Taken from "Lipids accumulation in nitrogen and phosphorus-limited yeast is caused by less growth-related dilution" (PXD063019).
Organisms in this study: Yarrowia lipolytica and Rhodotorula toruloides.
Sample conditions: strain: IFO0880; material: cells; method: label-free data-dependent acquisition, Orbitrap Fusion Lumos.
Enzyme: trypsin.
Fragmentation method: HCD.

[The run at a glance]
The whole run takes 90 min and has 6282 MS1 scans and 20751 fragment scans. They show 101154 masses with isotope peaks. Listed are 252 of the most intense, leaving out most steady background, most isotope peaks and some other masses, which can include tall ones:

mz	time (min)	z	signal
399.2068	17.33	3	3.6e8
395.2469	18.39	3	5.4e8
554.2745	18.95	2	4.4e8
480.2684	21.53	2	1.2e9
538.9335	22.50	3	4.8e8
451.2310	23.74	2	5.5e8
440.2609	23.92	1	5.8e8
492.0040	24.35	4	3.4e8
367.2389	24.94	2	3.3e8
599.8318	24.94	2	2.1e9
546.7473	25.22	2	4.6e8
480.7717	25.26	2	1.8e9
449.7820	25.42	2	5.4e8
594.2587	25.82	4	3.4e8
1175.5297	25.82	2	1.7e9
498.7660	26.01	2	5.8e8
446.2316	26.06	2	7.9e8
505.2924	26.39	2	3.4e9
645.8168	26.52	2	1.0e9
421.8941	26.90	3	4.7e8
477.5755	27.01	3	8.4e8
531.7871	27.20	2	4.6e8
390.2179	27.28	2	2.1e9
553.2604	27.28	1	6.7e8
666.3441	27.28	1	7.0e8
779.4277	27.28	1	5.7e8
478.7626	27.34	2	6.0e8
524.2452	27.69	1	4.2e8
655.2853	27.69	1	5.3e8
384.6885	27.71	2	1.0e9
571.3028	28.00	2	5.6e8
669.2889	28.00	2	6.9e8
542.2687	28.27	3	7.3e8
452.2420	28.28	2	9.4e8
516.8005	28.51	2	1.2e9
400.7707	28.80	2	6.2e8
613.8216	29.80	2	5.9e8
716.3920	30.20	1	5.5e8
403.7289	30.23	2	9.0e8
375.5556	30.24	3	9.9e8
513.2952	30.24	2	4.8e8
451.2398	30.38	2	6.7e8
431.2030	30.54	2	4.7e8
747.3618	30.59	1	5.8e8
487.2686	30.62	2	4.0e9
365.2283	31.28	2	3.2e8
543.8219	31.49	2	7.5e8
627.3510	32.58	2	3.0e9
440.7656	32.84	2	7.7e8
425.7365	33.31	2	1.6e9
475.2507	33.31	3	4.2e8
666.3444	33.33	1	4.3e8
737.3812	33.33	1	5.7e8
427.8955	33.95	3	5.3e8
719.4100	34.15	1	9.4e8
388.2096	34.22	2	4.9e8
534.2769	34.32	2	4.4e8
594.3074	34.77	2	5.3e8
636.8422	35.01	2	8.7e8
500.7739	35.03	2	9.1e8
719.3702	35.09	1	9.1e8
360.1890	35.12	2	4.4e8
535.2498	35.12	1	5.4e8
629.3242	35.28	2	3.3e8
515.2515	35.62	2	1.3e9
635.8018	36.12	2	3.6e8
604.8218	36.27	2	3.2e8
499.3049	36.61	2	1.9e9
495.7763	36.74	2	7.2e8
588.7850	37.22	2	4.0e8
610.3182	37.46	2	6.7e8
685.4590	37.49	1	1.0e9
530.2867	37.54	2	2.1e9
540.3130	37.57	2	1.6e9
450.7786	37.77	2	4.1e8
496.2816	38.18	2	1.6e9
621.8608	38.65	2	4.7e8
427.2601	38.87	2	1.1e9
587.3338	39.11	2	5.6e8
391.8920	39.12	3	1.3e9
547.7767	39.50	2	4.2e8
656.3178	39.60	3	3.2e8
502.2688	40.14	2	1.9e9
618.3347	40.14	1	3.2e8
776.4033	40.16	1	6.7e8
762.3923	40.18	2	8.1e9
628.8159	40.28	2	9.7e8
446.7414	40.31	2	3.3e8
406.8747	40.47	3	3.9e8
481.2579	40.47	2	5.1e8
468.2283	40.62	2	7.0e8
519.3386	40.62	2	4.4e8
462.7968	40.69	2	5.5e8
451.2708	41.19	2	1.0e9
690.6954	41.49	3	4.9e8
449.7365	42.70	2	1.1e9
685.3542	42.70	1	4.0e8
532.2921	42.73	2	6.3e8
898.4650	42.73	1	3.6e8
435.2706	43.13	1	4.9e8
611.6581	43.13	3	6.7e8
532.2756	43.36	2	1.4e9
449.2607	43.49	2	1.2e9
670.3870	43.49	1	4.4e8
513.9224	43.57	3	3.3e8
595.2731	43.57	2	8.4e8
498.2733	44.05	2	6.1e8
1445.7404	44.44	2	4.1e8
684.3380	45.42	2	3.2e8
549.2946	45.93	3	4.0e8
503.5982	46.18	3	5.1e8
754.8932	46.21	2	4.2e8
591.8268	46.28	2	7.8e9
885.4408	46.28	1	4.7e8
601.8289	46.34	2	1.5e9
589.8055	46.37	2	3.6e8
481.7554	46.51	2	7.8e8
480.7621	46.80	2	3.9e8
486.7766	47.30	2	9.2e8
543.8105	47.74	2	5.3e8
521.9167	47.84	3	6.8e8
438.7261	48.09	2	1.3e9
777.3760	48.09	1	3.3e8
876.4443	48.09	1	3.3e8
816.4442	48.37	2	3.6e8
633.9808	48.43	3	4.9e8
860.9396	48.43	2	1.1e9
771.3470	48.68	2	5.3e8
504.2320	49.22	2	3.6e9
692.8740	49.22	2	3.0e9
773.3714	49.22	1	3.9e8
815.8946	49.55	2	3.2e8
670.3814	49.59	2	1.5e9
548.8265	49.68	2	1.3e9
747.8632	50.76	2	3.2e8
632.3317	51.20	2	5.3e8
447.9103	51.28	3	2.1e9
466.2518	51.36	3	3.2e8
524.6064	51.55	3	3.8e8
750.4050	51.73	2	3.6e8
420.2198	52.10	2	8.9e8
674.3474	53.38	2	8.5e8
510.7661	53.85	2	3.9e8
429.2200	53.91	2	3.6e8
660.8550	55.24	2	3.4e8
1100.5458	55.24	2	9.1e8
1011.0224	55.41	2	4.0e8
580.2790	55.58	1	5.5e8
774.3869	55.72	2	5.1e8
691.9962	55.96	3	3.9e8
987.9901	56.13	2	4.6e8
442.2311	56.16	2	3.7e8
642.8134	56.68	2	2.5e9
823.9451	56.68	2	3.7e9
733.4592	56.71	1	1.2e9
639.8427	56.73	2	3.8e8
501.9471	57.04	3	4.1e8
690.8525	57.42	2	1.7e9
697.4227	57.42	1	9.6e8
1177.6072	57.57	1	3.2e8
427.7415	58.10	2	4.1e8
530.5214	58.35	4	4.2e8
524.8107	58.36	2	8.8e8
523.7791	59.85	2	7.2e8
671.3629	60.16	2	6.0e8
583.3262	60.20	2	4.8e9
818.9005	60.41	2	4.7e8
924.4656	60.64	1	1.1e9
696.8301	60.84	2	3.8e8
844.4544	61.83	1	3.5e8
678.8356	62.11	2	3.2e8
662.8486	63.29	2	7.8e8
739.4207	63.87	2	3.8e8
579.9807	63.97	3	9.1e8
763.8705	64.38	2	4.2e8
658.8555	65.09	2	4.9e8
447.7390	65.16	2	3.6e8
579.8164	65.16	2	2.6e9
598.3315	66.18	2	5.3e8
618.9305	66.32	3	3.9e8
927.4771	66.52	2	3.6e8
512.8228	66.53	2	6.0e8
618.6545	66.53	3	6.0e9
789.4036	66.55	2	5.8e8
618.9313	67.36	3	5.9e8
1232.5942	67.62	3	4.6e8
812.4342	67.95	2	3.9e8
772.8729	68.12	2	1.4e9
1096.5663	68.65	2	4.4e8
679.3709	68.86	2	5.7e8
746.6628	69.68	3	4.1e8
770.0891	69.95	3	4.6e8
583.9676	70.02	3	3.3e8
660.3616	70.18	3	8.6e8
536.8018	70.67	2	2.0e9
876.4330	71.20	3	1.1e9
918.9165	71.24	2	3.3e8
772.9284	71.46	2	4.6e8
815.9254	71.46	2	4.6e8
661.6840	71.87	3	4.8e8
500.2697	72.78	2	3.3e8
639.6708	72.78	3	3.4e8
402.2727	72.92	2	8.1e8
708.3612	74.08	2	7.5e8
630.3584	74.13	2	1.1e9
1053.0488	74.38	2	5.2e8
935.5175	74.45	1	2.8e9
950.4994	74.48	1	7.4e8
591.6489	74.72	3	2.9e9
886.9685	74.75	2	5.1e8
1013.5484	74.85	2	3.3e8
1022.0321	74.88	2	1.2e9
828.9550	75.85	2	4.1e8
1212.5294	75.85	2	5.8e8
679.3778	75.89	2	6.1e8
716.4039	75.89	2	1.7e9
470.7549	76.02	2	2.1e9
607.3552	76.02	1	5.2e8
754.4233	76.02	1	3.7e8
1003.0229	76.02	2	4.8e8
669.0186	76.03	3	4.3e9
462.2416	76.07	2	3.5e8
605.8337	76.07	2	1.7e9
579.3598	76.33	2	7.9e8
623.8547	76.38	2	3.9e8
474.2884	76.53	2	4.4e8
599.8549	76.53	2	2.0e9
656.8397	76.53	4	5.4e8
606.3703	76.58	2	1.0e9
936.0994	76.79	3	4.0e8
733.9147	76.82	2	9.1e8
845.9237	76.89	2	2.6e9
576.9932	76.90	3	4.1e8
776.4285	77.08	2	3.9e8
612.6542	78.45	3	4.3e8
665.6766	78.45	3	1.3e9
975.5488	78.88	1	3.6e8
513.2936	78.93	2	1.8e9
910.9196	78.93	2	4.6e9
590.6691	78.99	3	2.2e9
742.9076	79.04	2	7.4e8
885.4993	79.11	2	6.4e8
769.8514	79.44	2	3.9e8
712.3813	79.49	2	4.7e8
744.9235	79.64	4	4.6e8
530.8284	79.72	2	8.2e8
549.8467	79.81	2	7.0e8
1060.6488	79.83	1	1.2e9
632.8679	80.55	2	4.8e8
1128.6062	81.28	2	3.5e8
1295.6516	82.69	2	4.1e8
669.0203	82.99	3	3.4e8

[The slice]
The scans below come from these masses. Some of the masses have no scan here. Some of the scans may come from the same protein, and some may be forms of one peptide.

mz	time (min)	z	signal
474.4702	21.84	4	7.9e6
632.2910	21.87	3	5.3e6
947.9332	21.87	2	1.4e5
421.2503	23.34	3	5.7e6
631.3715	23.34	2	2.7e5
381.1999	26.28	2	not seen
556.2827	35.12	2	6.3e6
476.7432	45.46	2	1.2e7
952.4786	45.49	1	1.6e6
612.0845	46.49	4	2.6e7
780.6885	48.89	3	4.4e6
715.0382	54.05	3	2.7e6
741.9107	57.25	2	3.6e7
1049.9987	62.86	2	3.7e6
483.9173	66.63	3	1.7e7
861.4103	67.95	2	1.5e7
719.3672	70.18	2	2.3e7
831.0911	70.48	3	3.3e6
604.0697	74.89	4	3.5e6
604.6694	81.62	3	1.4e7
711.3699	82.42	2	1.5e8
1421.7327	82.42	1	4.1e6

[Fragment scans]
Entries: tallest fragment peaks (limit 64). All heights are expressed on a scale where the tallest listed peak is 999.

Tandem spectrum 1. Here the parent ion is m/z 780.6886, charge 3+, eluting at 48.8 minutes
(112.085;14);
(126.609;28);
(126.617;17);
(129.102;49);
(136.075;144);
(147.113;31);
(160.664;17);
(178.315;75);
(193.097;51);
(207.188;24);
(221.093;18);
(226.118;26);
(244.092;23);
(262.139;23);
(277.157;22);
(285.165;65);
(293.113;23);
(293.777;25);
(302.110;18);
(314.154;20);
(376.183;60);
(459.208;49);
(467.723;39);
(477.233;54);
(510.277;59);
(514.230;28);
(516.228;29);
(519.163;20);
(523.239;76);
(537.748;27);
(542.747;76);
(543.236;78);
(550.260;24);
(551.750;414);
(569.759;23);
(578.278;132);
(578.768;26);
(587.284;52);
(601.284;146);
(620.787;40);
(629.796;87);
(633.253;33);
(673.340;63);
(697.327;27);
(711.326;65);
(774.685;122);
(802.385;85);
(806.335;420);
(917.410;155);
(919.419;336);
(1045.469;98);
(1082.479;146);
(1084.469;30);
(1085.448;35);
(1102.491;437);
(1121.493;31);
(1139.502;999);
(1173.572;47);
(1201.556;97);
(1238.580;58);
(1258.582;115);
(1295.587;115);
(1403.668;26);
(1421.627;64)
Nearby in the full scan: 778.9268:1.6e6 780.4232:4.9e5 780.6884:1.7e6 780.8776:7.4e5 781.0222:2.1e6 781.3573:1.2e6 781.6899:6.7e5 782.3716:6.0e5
Ranked matches: {"AGRPQYEDQGVGYIC[+125.0477]TTNDK": "99%"}
From: BY PROTMAP: gi|472584402|gb|EMS21996.1| DNA/RNA helicase, DEAD/DEAH box type [Rhodosporidium toruloides NP11] gi|647395260|emb|CDR36546.1| RHTO0S02e03576g1_1 [Rhodosporidium toruloides] (FGENESH: predicted gene_8.401, A0A0K3CJH8)
Identified fragments:
- 129.102: y1-H2O
- 136.075: imm Y
- 147.113: y1
- 193.097: internal GY-CO
- 221.093: internal GY
- 226.118: internal PQ
- 244.092: internal DQ
- 262.139: y2
- 277.157: internal YI
- 285.165: b3
- 293.113: internal YE
- 376.183: y3
- 459.208: b8^2
- 477.233: y4
- 510.277: b5
- 514.230: b9-H2O^2
- 523.239: b9^2
- 542.747: b10-H2O^2
- 543.236: b10-NH3^2
- 551.750: b10^2
- 578.278: y5
- 601.284: b11^2
- 620.787: b12-H2O^2
- 629.796: b12^2
- 633.253: internal PQYED
- 673.340: b6
- 711.326: b13^2
- 774.685: parent-H2O^3
- 802.385: b7
- 806.335: y6
- 917.410: b8
- 919.419: y7
- 1045.469: b9
- 1082.479: y8
- 1102.491: b10
- 1121.493: y9-H2O
- 1139.502: y9
- 1173.572: a11
- 1201.556: b11
- 1238.580: y10
- 1258.582: b12
- 1295.587: y11

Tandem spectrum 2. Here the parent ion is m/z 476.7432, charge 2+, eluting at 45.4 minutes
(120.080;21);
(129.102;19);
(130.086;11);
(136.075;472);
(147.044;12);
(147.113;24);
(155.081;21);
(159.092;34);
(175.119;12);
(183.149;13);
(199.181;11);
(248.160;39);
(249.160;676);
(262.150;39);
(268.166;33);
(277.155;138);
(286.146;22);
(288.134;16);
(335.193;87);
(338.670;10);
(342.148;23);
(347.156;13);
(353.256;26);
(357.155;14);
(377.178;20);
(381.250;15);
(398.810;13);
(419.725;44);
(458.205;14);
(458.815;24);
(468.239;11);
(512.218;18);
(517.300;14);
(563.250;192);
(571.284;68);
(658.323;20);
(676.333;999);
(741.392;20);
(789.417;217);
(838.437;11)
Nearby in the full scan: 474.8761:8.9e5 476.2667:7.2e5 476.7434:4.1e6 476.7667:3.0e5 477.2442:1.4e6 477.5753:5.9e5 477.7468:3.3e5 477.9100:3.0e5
Ranked matches: {"YIIC[+125.0477]STK": "99%"}
From: BY PROTMAP: gi|472582914|gb|EMS20576.1| protein of ketopantoate reductase family [Rhodosporidium toruloides NP11] gi|647396756|emb|CDR39256.1| RHTO0S04e03290g1_1 [Rhodosporidium toruloides] (FGENESH: predicted gene_9.222, A0A0K3CKP1)
Identified fragments:
- 129.102: y1-H2O
- 130.086: y1-NH3
- 136.075: imm Y
- 147.113: y1
- 248.160: y2
- 249.160: a2
- 277.155: b2
- 335.193: y3
- 338.670: y5^2
- 342.148: internal IC[+125.0477]
- 563.250: y4
- 658.323: y5-H2O
- 676.333: y5
- 789.417: y6

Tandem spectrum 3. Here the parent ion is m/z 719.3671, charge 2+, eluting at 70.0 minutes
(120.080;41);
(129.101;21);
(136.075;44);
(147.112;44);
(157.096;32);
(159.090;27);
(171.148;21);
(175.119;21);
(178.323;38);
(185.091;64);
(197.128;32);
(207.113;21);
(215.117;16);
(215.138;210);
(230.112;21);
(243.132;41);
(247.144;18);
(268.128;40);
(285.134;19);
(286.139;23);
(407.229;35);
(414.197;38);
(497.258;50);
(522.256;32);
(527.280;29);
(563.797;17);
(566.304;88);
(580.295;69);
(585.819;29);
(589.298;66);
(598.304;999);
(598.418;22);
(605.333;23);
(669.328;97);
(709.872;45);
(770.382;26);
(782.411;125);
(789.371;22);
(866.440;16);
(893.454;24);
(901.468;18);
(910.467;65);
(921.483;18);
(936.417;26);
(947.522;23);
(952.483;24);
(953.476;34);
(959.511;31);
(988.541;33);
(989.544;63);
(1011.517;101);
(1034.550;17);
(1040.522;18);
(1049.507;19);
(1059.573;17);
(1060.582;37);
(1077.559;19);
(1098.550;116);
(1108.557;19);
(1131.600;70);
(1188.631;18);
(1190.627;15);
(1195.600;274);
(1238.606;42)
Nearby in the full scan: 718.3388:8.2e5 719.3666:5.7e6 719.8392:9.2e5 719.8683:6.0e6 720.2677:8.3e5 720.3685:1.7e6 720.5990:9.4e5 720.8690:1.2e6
Ranked matches: {"EIPSTQLFDM[+15.9949]IK": "99%"}
From: SCP2 sterol-binding domain containing protein (Rt10032_c06g2874, A0A511KER3)
Identified fragments:
- 120.080: imm F
- 129.101: y1-H2O
- 147.112: y1
- 157.096: internal PS-CO
- 185.091: internal PS
- 215.138: a2
- 230.112: internal TQ
- 243.132: b2
- 268.128: internal PST-H2O
- 286.139: internal PST
- 407.229: y3
- 414.197: internal PSTQ
- 497.258: y8-H2O^2
- 522.256: y4
- 527.280: internal PSTQL
- 566.304: y10-CH4SO^2
- 589.298: y10-H2O^2
- 598.304: y10^2
- 669.328: y5
- 782.411: y6
- 910.467: y7
- 947.522: y8-CH4SO
- 1011.517: y8
- 1034.550: y9-CH4SO
- 1098.550: y9
- 1131.600: y10-CH4SO
- 1195.600: y10

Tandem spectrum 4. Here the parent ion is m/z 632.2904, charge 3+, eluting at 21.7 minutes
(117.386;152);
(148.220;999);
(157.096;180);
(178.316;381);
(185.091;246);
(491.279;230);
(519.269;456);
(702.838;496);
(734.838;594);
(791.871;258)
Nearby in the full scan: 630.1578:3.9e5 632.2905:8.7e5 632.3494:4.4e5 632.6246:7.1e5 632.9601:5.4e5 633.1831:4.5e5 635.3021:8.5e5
Ranked matches: {"SPQNPFNQAHM[+15.9949]AHNASK": "60%"}
From: DUF1014-domain-containing protein (AAT19DRAFT_11983, A0A2T0AEY3), if the peptide is right
Identified fragments:
- 157.096: a2
- 185.091: b2
- 702.838: y13-CH4SO^2
- 734.838: y13^2
- 791.871: y14^2

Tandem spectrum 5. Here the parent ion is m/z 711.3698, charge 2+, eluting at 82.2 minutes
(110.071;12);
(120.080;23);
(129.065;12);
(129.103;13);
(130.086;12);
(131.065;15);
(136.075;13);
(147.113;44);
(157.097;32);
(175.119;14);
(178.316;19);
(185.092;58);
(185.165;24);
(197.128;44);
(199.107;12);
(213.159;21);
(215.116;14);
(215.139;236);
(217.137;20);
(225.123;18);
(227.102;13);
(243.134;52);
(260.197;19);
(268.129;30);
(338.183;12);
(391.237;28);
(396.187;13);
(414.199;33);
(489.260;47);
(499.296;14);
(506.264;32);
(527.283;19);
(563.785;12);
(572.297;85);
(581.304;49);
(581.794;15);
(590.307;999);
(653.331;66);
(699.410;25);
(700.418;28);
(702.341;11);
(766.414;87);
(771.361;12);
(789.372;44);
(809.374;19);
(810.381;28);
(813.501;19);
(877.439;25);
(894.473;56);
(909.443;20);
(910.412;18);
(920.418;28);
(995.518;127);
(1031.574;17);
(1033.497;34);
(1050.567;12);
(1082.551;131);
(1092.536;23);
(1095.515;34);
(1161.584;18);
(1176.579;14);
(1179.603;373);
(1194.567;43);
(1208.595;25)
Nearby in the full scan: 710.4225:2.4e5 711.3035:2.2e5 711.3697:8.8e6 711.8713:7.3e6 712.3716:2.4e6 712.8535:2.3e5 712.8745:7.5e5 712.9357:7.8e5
Compared with scan 3, the neutral mass is about 15.99 Da lighter. Recurring here: that scan's b2 and y1. Moved by the same mass: that scan's y3 to 391.237, y4 to 506.264, y5 to 653.331, y6 to 766.414, y7 to 894.473.
Ranked matches: {"EIPSTQLFDMIK": "99%"}
From: SCP2 sterol-binding domain containing protein (Rt10032_c06g2874, A0A511KER3)
Identified fragments:
- 120.080: imm F
- 129.103: y1-H2O
- 130.086: y1-NH3
- 147.113: y1
- 157.097: internal PS-CO
- 185.092: internal PS
- 215.139: a2
- 225.123: b2-H2O
- 243.134: b2
- 260.197: y2
- 391.237: y3
- 414.199: internal PSTQ
- 489.260: y8-H2O^2
- 506.264: y4
- 527.283: internal PSTQL
- 581.304: y10-H2O^2
- 581.794: y10-NH3^2
- 590.307: y10^2
- 653.331: y5
- 766.414: y6
- 877.439: y7-NH3
- 894.473: y7
- 995.518: y8
- 1082.551: y9
- 1161.584: y10-H2O
- 1179.603: y10

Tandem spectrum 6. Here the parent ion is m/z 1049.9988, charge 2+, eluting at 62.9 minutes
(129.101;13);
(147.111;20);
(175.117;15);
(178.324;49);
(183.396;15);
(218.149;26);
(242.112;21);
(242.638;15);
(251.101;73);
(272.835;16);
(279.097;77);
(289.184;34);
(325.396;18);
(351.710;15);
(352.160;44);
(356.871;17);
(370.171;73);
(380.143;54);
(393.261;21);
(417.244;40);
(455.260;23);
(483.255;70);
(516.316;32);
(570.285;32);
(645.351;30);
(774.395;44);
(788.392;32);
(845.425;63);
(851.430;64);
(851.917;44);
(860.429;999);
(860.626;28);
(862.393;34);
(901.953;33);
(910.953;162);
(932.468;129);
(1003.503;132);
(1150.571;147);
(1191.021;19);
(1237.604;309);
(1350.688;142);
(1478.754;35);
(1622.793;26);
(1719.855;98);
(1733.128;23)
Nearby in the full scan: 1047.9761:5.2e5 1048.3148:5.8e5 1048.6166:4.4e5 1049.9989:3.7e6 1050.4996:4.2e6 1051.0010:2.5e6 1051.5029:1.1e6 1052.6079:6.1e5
Ranked matches: {"DYTPGSQLSFASAEEVQAAK": "99%"}
From: BY PROTMAP: gi|472584402|gb|EMS21996.1| DNA/RNA helicase, DEAD/DEAH box type [Rhodosporidium toruloides NP11] gi|647395260|emb|CDR36546.1| RHTO0S02e03576g1_1 [Rhodosporidium toruloides] (FGENESH: predicted gene_8.401, A0A0K3CJH8)
Identified fragments:
- 129.101: y1-H2O
- 147.111: y1
- 218.149: y2
- 242.112: internal PGS
- 251.101: a2
- 279.097: b2
- 289.184: y3
- 370.171: internal PGSQ
- 380.143: b3
- 417.244: y4
- 483.255: internal PGSQL
- 516.316: y5
- 570.285: internal PGSQLS
- 645.351: y6
- 774.395: y7
- 845.425: y8
- 851.430: y17-H2O^2
- 851.917: y17-NH3^2
- 860.429: y17^2
- 862.393: b8
- 901.953: y18-H2O^2
- 910.953: y18^2
- 932.468: y9
- 1003.503: y10
- 1150.571: y11
- 1237.604: y12
- 1350.688: y13
- 1478.754: y14
- 1622.793: y16
- 1719.855: y17

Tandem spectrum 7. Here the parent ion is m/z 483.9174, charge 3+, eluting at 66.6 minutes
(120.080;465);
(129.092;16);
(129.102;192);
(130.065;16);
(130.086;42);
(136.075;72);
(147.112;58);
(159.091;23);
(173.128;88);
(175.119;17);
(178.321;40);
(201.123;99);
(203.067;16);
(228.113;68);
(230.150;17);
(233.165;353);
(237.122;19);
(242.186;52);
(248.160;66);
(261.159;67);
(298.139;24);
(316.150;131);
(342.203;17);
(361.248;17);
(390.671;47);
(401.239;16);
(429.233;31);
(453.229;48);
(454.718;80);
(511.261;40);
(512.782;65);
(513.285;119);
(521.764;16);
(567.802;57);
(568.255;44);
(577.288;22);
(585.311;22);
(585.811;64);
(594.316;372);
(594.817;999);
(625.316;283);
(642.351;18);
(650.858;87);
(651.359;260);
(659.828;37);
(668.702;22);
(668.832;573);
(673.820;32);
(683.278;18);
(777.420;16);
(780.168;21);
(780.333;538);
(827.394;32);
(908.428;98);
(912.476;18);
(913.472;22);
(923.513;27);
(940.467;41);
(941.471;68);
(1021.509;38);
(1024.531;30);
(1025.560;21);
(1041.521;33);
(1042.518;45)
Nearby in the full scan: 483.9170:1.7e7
Ranked matches: {"LSDLLKPDDMFR": "99%"}
From: RNA helicase (FGENESH: predicted gene_14.90, A0A0K3CLZ7)
Identified fragments:
- 120.080: imm F
- 173.128: a2
- 175.119: y1
- 201.123: b2
- 203.067: internal SD
- 242.186: internal LK
- 298.139: b3-H2O
- 316.150: b3
- 342.203: internal DLL
- 390.671: y6^2
- 401.239: a4
- 429.233: b4
- 453.229: y3
- 454.718: y7^2
- 511.261: y8^2
- 567.802: y9^2
- 568.255: y4
- 625.316: y10^2
- 659.828: y11-H2O^2
- 668.832: y11^2
- 683.278: y5
- 780.333: y6
- 908.428: y7
- 1021.509: y8

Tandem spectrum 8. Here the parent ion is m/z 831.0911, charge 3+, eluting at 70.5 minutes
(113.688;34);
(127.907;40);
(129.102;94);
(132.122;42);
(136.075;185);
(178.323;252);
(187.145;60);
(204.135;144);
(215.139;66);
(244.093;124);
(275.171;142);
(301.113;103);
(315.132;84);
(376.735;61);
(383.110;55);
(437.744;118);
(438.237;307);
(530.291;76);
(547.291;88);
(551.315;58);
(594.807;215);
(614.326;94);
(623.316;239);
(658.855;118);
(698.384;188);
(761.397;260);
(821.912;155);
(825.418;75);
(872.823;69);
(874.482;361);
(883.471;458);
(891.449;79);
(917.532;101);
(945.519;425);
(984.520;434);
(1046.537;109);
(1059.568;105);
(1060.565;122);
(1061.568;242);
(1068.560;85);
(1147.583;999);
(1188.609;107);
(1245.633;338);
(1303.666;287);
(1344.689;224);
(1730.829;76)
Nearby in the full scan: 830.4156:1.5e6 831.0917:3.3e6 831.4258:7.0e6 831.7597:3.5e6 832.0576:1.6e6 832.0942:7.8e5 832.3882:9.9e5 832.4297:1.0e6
Ranked matches: {"QRVETFIANEGVYTGQFIYAGK": "98%"}
From: 60S ribosomal protein L2 (B0I71DRAFT_128778, A0A1H6Q212, Yarrowia lipolytica)
Identified fragments:
- 129.102: y1-H2O
- 136.075: imm Y
- 204.135: y2
- 244.093: internal NE
- 275.171: y3
- 301.113: internal NEG
- 315.132: internal ANE
- 437.744: b7^2
- 438.237: y4
- 530.291: b9^2
- 551.315: y5
- 594.807: b10^2
- 614.326: b5
- 623.316: b11^2
- 698.384: y6
- 761.397: b6
- 825.418: parent-NH3^3
- 874.482: b7
- 883.471: y8
- 945.519: b8
- 984.520: y9
- 1059.568: b9
- 1060.565: b9 isotope
- 1147.583: y10
- 1188.609: b10
- 1245.633: b11
- 1303.666: y12
- 1344.689: b12

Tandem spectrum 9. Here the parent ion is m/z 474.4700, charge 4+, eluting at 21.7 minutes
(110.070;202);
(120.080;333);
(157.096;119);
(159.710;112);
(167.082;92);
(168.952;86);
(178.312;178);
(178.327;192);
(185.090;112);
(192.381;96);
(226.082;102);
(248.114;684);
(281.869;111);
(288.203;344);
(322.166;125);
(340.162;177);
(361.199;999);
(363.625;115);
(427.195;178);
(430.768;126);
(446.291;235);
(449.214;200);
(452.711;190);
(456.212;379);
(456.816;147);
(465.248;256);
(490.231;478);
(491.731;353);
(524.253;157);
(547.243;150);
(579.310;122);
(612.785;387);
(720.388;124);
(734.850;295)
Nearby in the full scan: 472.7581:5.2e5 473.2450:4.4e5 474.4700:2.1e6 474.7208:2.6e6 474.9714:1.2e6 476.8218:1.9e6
Ranked matches: {"SPQNPFNQAHM[+15.9949]AHNASK": "90%"}
From: DUF1014-domain-containing protein (AAT19DRAFT_11983, A0A2T0AEY3)
Identified fragments:
- 110.070: imm H
- 120.080: imm F
- 157.096: a2
- 167.082: b2-H2O
- 185.090: b2
- 340.162: internal PQN
- 427.195: b4
- 452.711: y16^4
- 456.212: y8^2
- 490.231: y13^3
- 491.731: y9^2
- 524.253: b5
- 547.243: y10-NH3^2
- 612.785: y11^2
- 734.850: y13^2

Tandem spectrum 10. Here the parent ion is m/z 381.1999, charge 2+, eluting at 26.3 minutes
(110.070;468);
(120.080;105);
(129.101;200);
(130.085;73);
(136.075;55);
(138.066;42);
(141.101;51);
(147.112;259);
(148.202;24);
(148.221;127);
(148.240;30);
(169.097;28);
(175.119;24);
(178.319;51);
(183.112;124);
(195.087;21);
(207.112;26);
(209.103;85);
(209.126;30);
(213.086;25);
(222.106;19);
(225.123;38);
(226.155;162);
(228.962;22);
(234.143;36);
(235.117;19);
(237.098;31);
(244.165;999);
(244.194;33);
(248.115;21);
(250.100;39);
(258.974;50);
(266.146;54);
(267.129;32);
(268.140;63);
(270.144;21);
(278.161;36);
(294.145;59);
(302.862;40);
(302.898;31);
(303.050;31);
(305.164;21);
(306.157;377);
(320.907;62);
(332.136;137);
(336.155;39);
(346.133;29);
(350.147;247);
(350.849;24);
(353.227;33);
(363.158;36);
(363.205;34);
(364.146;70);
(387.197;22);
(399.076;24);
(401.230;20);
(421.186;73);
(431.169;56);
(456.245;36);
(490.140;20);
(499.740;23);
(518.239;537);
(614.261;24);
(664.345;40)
Ranked matches: no peptide assigned

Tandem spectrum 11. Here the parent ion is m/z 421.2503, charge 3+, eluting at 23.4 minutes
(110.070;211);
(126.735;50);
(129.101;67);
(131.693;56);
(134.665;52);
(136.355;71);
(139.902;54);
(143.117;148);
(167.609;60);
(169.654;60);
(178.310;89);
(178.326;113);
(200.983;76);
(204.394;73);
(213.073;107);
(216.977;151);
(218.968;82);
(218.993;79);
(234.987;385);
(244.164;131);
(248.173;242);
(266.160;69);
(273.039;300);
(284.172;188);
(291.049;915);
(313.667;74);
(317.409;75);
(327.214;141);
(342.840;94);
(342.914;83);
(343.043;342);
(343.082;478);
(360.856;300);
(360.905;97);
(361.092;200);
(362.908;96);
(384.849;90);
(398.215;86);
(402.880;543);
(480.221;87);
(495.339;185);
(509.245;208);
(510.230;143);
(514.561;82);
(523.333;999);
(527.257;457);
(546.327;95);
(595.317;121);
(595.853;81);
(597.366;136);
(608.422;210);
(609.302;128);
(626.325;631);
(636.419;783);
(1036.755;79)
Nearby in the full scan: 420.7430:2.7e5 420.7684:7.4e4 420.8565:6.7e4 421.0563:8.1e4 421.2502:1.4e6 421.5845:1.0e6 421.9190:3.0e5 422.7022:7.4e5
Ranked matches: {"AVRPVLVENHK": "99%"}
From: Armadillo-type fold (FGENESH: predicted gene_17.100, A0A0K3CVP4)
Identified fragments:
- 110.070: imm H
- 129.101: y1-H2O
- 143.117: a2
- 266.160: y2-H2O
- 284.172: y2
- 313.667: y5^2
- 327.214: b3
- 398.215: y3
- 480.221: internal VENH
- 495.339: a5
- 509.245: y4-H2O
- 510.230: y4-NH3
- 523.333: b5
- 527.257: y4
- 595.853: y10^2
- 608.422: a6
- 609.302: y5-NH3
- 626.325: y5
- 636.419: b6

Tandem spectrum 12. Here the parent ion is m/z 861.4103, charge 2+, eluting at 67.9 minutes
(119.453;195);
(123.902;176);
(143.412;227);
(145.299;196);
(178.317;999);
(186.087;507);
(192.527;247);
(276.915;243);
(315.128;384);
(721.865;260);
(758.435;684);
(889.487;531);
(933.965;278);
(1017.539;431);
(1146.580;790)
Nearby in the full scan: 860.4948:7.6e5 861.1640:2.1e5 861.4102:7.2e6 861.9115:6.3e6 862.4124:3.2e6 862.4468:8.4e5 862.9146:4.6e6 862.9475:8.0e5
Ranked matches: {"ANENFEQMGQEILAK": "90%"}
From: SUN domain-containing protein (FGENESH: predicted gene_1.448, A0A0K3C7D1)
Identified fragments:
- 186.087: b2
- 315.128: b3
- 758.435: y7
- 889.487: y8
- 1017.539: y9
- 1146.580: y10

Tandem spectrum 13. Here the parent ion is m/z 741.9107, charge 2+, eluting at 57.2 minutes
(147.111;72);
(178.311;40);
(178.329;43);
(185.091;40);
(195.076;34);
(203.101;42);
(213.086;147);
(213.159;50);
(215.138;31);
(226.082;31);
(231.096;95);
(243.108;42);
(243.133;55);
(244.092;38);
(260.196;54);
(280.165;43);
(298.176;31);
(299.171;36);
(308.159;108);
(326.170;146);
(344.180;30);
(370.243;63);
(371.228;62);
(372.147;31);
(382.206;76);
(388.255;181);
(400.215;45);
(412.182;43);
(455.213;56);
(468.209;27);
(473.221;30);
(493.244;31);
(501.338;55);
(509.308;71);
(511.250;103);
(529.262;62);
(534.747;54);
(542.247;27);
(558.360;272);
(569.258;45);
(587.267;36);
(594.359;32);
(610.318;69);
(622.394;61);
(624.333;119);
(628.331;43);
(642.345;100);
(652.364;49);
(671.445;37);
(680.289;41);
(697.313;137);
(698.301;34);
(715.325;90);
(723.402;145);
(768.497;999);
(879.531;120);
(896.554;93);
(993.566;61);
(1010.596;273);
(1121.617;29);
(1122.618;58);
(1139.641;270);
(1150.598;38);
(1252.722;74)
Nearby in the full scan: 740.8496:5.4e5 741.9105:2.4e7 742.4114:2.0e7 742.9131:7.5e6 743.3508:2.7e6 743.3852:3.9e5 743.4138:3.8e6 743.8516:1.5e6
Ranked matches: {"ETIENQPIGIQIK": "99%"}
From: RNA helicase (FGENESH: predicted gene_14.90, A0A0K3CLZ7)
Identified fragments:
- 147.111: y1
- 203.101: a2
- 213.086: b2-H2O
- 215.138: internal TI
- 226.082: internal EN-H2O
- 231.096: b2
- 243.108: internal NQ
- 243.133: internal IE
- 244.092: internal EN
- 260.196: y2
- 299.171: internal GIQ
- 326.170: b3-H2O
- 344.180: b3
- 370.243: y3-H2O
- 371.228: y3-NH3
- 372.147: internal ENQ
- 388.255: y3
- 455.213: b4-H2O
- 473.221: b4
- 501.338: y4
- 509.308: internal PIGIQ
- 558.360: y5
- 569.258: b5-H2O
- 587.267: b5
- 622.394: internal PIGIQI
- 671.445: y6
- 697.313: b6-H2O
- 698.301: b6-NH3
- 715.325: b6
- 768.497: y7
- 879.531: y8-NH3
- 896.554: y8
- 993.566: y9-NH3
- 1010.596: y9
- 1122.618: y10-NH3
- 1139.641: y10
- 1252.722: y11

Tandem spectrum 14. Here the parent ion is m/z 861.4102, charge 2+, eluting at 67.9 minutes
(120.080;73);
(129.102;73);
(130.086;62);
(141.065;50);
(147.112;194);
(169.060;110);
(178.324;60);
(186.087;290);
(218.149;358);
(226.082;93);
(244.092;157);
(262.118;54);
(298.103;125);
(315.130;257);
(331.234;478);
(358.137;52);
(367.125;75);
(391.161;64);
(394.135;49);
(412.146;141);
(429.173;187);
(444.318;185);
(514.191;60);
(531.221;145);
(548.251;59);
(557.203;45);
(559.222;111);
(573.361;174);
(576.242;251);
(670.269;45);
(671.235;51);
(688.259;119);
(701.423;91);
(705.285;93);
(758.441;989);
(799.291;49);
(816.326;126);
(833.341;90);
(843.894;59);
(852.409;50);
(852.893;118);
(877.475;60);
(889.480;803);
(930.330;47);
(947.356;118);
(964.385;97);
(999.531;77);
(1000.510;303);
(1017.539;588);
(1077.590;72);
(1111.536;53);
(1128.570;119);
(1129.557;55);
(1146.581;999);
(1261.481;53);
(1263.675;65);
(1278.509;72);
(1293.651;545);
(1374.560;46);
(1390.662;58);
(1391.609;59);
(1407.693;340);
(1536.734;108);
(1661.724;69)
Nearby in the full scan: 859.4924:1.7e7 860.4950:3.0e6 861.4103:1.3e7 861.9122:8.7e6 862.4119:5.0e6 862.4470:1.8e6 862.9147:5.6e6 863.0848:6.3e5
The same precursor as scan 12 and at about the same time. Recurring here: scan 12's b2, b3, y7, y8, y9 and y10.
Ranked matches: {"ANENFEQMGQEILAK": "99%"}
From: SUN domain-containing protein (FGENESH: predicted gene_1.448, A0A0K3C7D1)
Identified fragments:
- 120.080: imm F
- 129.102: y1-H2O
- 130.086: y1-NH3
- 147.112: y1
- 169.060: b2-NH3
- 186.087: b2
- 218.149: y2
- 226.082: internal NE-H2O
- 244.092: internal NE
- 262.118: internal NF
- 298.103: b3-NH3
- 315.130: b3
- 331.234: y3
- 358.137: internal NEN
- 391.161: internal ENF
- 412.146: b4-NH3
- 429.173: b4
- 444.318: y4
- 573.361: y5
- 576.242: b5
- 688.259: b6-NH3
- 701.423: y6
- 705.285: b6
- 758.441: y7
- 833.341: b7
- 852.409: parent-H2O^2
- 852.893: parent-NH3^2
- 889.480: y8
- 947.356: b8-NH3
- 964.385: b8
- 999.531: y9-H2O
- 1000.510: y9-NH3
- 1017.539: y9
- 1128.570: y10-H2O
- 1129.557: y10-NH3
- 1146.581: y10
- 1261.481: b11-NH3
- 1278.509: b11
- 1293.651: y11
- 1374.560: b12-NH3
- 1390.662: y12-NH3
- 1407.693: y12
- 1536.734: y13

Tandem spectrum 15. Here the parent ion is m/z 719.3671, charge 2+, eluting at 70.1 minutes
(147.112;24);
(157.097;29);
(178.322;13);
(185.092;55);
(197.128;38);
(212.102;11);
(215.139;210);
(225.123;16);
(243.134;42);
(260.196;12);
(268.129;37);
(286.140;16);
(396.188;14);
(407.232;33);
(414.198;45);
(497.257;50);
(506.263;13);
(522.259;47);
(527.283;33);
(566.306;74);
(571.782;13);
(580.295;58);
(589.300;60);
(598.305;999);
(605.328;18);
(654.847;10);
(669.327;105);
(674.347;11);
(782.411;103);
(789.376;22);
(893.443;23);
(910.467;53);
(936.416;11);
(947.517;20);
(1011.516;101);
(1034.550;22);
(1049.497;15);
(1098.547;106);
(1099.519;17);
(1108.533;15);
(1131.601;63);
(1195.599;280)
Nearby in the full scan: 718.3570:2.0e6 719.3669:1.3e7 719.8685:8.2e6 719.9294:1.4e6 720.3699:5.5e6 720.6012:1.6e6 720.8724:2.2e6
Same precursor as scan 3 and at about the same time. Shared peaks include that scan's y4, y5, y6, y7, y8, y9, y10 and y10^2.
Ranked matches: {"EIPSTQLFDM[+15.9949]IK": "99%"}
From: SCP2 sterol-binding domain containing protein (Rt10032_c06g2874, A0A511KER3)
Identified fragments:
- 147.112: y1
- 157.097: internal PS-CO
- 185.092: internal PS
- 215.139: a2
- 225.123: b2-H2O
- 243.134: b2
- 260.196: y2
- 268.129: internal PST-H2O
- 286.140: internal PST
- 407.232: y3
- 414.198: internal PSTQ
- 497.257: y8-H2O^2
- 506.263: y8^2
- 522.259: y4
- 527.283: internal PSTQL
- 566.306: y10-CH4SO^2
- 589.300: y10-H2O^2
- 598.305: y10^2
- 605.328: y5-CH4SO
- 654.847: y11^2
- 669.327: y5
- 674.347: internal PSTQLF
- 782.411: y6
- 893.443: y7-NH3
- 910.467: y7
- 947.517: y8-CH4SO
- 1011.516: y8
- 1034.550: y9-CH4SO
- 1098.547: y9
- 1131.601: y10-CH4SO
- 1195.599: y10

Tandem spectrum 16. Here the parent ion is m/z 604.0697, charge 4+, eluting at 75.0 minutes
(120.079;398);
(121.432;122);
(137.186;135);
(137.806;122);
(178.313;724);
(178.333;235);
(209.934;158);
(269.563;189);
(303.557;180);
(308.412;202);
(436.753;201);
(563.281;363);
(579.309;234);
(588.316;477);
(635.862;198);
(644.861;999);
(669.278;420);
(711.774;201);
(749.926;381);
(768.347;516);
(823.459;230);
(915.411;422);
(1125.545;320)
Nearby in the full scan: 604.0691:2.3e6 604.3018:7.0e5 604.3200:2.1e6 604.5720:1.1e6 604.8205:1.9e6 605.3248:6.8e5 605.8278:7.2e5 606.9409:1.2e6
Ranked matches: {"GRPKPPAWTPSIPLFVC[+125.0477]EHR": "90%"}
From: BY PROTMAP: gi|472580433|gb|EMS18233.1| chromatin structure-remodeling complex protein Rsc1 [Rhodosporidium toruloides NP11] gi|647395148|emb|CDR36354.1| RHTO0S02e00848g1_1 [Rhodosporidium toruloides] (FGENESH: predicted gene_1.426, A0A0K3C7U3)
Identified fragments:
- 120.079: imm F
- 436.753: b8-H2O^2
- 563.281: y8^2
- 579.309: b11-H2O^2
- 588.316: b11^2
- 635.862: b12-H2O^2
- 644.861: b12^2
- 669.278: y4
- 749.926: b14^2
- 768.347: y5
- 823.459: b15^2
- 915.411: y6
- 1125.545: y8

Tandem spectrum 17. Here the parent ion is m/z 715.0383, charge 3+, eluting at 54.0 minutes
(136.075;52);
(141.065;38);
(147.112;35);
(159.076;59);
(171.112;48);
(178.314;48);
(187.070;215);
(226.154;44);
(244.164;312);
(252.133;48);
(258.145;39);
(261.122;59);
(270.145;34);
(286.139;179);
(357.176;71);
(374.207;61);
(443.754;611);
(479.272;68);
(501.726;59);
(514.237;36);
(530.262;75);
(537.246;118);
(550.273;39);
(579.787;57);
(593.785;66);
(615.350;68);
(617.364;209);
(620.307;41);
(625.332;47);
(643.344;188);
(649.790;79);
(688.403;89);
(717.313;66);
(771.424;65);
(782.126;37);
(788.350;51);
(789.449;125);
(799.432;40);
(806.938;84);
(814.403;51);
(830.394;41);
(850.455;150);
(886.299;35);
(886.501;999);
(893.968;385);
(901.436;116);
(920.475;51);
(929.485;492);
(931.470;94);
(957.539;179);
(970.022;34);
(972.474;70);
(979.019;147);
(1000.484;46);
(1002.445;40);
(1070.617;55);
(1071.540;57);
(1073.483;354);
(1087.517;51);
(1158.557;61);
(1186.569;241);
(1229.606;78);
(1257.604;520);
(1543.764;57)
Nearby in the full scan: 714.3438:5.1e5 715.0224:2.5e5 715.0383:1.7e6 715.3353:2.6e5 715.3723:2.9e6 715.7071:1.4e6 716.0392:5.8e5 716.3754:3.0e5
Ranked matches: {"GEVASSADREALAPTAPYIPK": "99%"}
From: RNA helicase (FGENESH: predicted gene_14.90, A0A0K3CLZ7)
Identified fragments:
- 136.075: imm Y
- 147.112: y1
- 159.076: a2
- 171.112: internal VA
- 187.070: b2
- 226.154: y2-H2O
- 244.164: y2
- 252.133: internal APT-H2O
- 258.145: a3
- 261.122: internal PY
- 270.145: internal APT
- 286.139: b3
- 357.176: b4
- 374.207: internal PYI
- 443.754: y8^2
- 479.272: y9^2
- 501.726: b10^2
- 530.262: internal PTAPY
- 537.246: b11^2
- 593.785: b12^2
- 617.364: y5
- 620.307: b13-H2O^2
- 643.344: internal PTAPYI
- 688.403: y6
- 771.424: y14^2
- 789.449: y7
- 806.938: y15^2
- 850.455: y16^2
- 886.501: y8
- 893.968: y17^2
- 920.475: y18-H2O^2
- 929.485: y18^2
- 957.539: y9
- 970.022: y19-H2O^2
- 979.019: y19^2
- 1002.445: b10
- 1070.617: y10
- 1073.483: b11
- 1186.569: b12
- 1229.606: a13
- 1257.604: b13

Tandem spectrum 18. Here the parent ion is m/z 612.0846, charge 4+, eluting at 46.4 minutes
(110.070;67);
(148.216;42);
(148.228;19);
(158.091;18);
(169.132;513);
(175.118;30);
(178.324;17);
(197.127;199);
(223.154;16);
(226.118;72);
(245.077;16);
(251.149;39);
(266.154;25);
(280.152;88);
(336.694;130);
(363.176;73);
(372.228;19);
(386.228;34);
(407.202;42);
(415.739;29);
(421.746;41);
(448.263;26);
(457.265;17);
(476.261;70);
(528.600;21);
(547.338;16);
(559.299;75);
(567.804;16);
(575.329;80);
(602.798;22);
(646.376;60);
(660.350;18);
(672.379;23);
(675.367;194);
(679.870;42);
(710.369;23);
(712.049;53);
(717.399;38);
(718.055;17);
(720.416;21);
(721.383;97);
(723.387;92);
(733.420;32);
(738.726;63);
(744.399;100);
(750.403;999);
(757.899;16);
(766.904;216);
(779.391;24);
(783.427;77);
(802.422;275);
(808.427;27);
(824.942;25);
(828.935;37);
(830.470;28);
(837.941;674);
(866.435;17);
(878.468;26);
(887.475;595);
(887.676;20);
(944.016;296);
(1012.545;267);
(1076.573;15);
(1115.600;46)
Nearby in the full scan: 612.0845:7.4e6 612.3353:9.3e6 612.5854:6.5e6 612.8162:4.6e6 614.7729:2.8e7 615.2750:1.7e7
Ranked matches: {"PVPQHLVAASSSRPSTPSSSALLR": "99%"}
From: a variant or close relative of Multifunctional beta-oxidation protein (Rt10032_c25g6750, A0A511KQV6)
Identified fragments:
- 110.070: imm H
- 158.091: y1-NH3
- 169.132: a2
- 175.118: y1
- 197.127: b2
- 223.154: internal HL-CO
- 226.118: internal PQ
- 251.149: internal HL
- 280.152: b5^2
- 336.694: b6^2
- 363.176: internal PQH
- 386.228: b7^2
- 415.739: y8^2
- 421.746: b8^2
- 448.263: b9-H2O^2
- 457.265: b9^2
- 476.261: internal PQHL
- 559.299: b5
- 575.329: internal PQHLV
- 672.379: b6
- 675.367: y20^3
- 679.870: y13^2
- 718.055: y21^3
- 723.387: y14^2
- 733.420: y7
- 750.403: y22^3
- 757.899: b15^2
- 766.904: y15^2
- 783.427: y23^3
- 802.422: y16^2
- 808.427: b16^2
- 828.935: y17-H2O^2
- 830.470: y8
- 837.941: y17^2
- 878.468: y18-H2O^2
- 887.475: y18^2
- 944.016: y19^2
- 1012.545: y20^2
- 1076.573: y21^2
- 1115.600: y11

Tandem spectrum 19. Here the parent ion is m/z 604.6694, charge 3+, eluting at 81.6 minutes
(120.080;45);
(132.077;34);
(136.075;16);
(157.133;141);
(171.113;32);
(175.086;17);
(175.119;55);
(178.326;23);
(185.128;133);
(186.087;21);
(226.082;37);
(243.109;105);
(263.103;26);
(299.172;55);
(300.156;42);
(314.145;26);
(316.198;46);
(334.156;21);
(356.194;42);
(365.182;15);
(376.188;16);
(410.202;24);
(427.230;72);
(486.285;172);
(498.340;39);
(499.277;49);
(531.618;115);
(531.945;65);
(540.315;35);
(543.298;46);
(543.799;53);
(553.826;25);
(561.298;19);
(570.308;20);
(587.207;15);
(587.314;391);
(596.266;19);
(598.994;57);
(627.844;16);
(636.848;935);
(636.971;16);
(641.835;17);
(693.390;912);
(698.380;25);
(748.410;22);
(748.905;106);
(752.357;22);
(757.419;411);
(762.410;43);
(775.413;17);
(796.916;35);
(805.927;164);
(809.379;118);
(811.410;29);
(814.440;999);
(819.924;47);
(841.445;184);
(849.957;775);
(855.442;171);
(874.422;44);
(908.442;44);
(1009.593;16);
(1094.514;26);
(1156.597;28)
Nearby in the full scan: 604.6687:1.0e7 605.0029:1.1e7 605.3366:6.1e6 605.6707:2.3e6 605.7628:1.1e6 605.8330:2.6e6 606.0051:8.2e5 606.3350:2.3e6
Ranked matches: {"IANQLVSDWMRPILR": "99%"}
From: Transcription factor iws1 (FGENESH: predicted gene_4.159, A0A0K3CD64)
Identified fragments:
- 157.133: a2
- 175.119: y1
- 185.128: b2
- 186.087: internal AN
- 243.109: internal NQ
- 299.172: b3
- 314.145: internal ANQ
- 356.194: internal NQL
- 410.202: b4-NH3
- 427.230: b4
- 486.285: y7^2
- 498.340: y4
- 540.315: b5
- 543.298: y13^3
- 543.799: y8^2
- 587.314: y9^2
- 598.994: parent-NH3^3
- 627.844: y10-H2O^2
- 636.848: y10^2
- 693.390: y11^2
- 748.410: y12-H2O^2
- 748.905: y12-NH3^2
- 757.419: y12^2
- 805.927: y13-NH3^2
- 814.440: y13^2
- 841.445: b8
- 849.957: y14^2
- 1156.597: y9-NH3

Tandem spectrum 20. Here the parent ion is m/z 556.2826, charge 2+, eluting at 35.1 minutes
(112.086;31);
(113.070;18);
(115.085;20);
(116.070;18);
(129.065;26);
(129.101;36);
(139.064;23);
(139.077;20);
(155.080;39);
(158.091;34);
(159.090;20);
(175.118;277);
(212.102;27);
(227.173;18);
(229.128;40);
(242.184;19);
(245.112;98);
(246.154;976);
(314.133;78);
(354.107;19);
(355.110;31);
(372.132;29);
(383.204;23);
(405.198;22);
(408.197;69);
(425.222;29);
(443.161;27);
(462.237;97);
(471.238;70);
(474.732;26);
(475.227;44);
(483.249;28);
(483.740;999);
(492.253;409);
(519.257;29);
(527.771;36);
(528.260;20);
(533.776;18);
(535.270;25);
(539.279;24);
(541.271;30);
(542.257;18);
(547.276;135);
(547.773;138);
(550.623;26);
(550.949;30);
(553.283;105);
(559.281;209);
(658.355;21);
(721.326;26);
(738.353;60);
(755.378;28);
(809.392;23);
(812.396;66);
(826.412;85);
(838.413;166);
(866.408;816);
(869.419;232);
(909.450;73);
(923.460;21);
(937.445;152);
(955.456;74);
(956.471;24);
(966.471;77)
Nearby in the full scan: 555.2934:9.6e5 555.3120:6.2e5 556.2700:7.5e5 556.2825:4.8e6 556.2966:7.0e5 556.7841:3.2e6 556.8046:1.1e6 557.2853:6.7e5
Ranked matches: none found

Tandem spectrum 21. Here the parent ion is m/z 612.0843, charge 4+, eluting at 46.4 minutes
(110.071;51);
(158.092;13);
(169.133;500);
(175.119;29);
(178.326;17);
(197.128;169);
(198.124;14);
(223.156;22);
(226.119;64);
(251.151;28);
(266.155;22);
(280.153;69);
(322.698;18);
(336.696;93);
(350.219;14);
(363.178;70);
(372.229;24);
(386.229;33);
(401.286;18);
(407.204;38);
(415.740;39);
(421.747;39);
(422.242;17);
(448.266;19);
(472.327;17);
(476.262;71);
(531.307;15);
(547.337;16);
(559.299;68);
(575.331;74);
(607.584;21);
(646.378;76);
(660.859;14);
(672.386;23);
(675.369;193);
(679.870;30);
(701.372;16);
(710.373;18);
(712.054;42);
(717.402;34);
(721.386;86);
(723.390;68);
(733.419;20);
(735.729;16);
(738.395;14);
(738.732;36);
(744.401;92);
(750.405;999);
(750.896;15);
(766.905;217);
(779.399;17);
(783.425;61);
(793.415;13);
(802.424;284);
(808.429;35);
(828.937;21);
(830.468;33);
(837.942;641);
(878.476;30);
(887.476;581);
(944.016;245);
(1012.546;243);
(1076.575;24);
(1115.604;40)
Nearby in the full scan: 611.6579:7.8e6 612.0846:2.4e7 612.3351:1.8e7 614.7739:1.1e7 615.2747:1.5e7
Same precursor as scan 18 and at about the same time. Shared peaks include scan 18's y17^2, y18^2, y19^2, y20^2, y20^3, y21^2, y22^3 and y23^3.
Ranked matches: {"PVPQHLVAASSSRPSTPSSSALLR": "99%"}
From: a variant or close relative of Multifunctional beta-oxidation protein (Rt10032_c25g6750, A0A511KQV6)
Identified fragments:
- 110.071: imm H
- 158.092: y1-NH3
- 169.133: a2
- 175.119: y1
- 197.128: b2
- 198.124: internal PQ-CO
- 223.156: internal HL-CO
- 226.119: internal PQ
- 251.151: internal HL
- 280.153: b5^2
- 336.696: b6^2
- 350.219: internal HLV
- 363.178: internal PQH
- 386.229: b7^2
- 401.286: y3
- 415.740: y8^2
- 421.747: b8^2
- 422.242: b4
- 448.266: b9-H2O^2
- 472.327: y4
- 476.262: internal PQHL
- 531.307: a5
- 559.299: b5
- 575.331: internal PQHLV
- 607.584: parent-H2O^4
- 672.386: b6
- 675.369: y20^3
- 679.870: y13^2
- 723.390: y14^2
- 733.419: y7
- 750.405: y22^3
- 766.905: y15^2
- 783.425: y23^3
- 793.415: y16-H2O^2
- 802.424: y16^2
- 808.429: b16^2
- 828.937: y17-H2O^2
- 830.468: y8
- 837.942: y17^2
- 878.476: y18-H2O^2
- 887.476: y18^2
- 944.016: y19^2
- 1012.546: y20^2
- 1076.575: y21^2
- 1115.604: y11

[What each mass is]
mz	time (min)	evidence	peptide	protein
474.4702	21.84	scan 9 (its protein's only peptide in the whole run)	SPQNPFNQAHM[+15.9949]AHNASK	DUF1014-domain-containing protein (A0A2T0AEY3) (rests on one peptide)
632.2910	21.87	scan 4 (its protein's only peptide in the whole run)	SPQNPFNQAHM[+15.9949]AHNASK (uncertain)	DUF1014-domain-containing protein (A0A2T0AEY3), if the peptide is right (rests on one peptide)
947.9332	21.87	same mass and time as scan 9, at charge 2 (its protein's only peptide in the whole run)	SPQNPFNQAHM[+15.9949]AHNASK	DUF1014-domain-containing protein (A0A2T0AEY3) (rests on one peptide)
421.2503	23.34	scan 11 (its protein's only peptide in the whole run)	AVRPVLVENHK	Armadillo-type fold (A0A0K3CVP4) (rests on one peptide)
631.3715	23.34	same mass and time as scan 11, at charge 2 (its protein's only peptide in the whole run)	AVRPVLVENHK	Armadillo-type fold (A0A0K3CVP4) (rests on one peptide)
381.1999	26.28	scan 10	unlabelled	-
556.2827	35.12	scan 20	unlabelled	-
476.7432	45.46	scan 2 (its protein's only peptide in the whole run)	YIIC[+125.0477]STK	BY PROTMAP: gi|472582914|gb|EMS20576.1| protein of ketopantoate reductase family [Rhodosporidium toruloides NP11] gi|647396756|emb|CDR39256.1| RHTO0S04e03290g1_1 [Rhodosporidium toruloides] (A0A0K3CKP1) (rests on one peptide)
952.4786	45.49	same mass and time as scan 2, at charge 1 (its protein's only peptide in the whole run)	YIIC[+125.0477]STK	BY PROTMAP: gi|472582914|gb|EMS20576.1| protein of ketopantoate reductase family [Rhodosporidium toruloides NP11] gi|647396756|emb|CDR39256.1| RHTO0S04e03290g1_1 [Rhodosporidium toruloides] (A0A0K3CKP1) (rests on one peptide)
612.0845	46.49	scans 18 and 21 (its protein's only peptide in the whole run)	PVPQHLVAASSSRPSTPSSSALLR	a variant or close relative of Multifunctional beta-oxidation protein (A0A511KQV6) (rests on one peptide)
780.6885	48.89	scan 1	AGRPQYEDQGVGYIC[+125.0477]TTNDK	BY PROTMAP: gi|472584402|gb|EMS21996.1| DNA/RNA helicase, DEAD/DEAH box type [Rhodosporidium toruloides NP11] gi|647395260|emb|CDR36546.1| RHTO0S02e03576g1_1 [Rhodosporidium toruloides] (A0A0K3CJH8)
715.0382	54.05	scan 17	GEVASSADREALAPTAPYIPK	RNA helicase (A0A0K3CLZ7)
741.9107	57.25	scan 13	ETIENQPIGIQIK	RNA helicase (A0A0K3CLZ7)
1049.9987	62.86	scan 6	DYTPGSQLSFASAEEVQAAK	BY PROTMAP: gi|472584402|gb|EMS21996.1| DNA/RNA helicase, DEAD/DEAH box type [Rhodosporidium toruloides NP11] gi|647395260|emb|CDR36546.1| RHTO0S02e03576g1_1 [Rhodosporidium toruloides] (A0A0K3CJH8)
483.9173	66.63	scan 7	LSDLLKPDDMFR	RNA helicase (A0A0K3CLZ7)
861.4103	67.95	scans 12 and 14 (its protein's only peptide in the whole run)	ANENFEQMGQEILAK	SUN domain-containing protein (A0A0K3C7D1) (rests on one peptide)
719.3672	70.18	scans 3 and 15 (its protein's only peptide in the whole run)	EIPSTQLFDM[+15.9949]IK	SCP2 sterol-binding domain containing protein (A0A511KER3) (rests on one peptide)
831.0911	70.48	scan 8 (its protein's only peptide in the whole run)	QRVETFIANEGVYTGQFIYAGK	60S ribosomal protein L2 (A0A1H6Q212) (rests on one peptide)
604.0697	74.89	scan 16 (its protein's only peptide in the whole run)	GRPKPPAWTPSIPLFVC[+125.0477]EHR	BY PROTMAP: gi|472580433|gb|EMS18233.1| chromatin structure-remodeling complex protein Rsc1 [Rhodosporidium toruloides NP11] gi|647395148|emb|CDR36354.1| RHTO0S02e00848g1_1 [Rhodosporidium toruloides] (A0A0K3C7U3) (rests on one peptide)
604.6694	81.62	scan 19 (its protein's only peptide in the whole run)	IANQLVSDWMRPILR	Transcription factor iws1 (A0A0K3CD64) (rests on one peptide)
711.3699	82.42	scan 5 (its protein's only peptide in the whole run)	EIPSTQLFDMIK	SCP2 sterol-binding domain containing protein (A0A511KER3) (rests on one peptide)
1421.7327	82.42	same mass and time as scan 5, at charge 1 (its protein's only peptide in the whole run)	EIPSTQLFDMIK	SCP2 sterol-binding domain containing protein (A0A511KER3) (rests on one peptide)

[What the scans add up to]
- Scans 1 and 6: 2 peptides of BY PROTMAP: gi|472584402|gb|EMS21996.1| DNA/RNA helicase, DEAD/DEAH box type [Rhodosporidium toruloides NP11] gi|647395260|emb|CDR36546.1| RHTO0S02e03576g1_1 [Rhodosporidium toruloides] (FGENESH: predicted gene_8.401, A0A0K3CJH8). These scans cover residues 188-207 and 729-748 of its 1812 residues.
- Scans 7, 13 and 17: 3 peptides of RNA helicase (FGENESH: predicted gene_14.90, A0A0K3CLZ7). These scans cover residues 225-245, 293-305 and 546-557 of its 942 residues.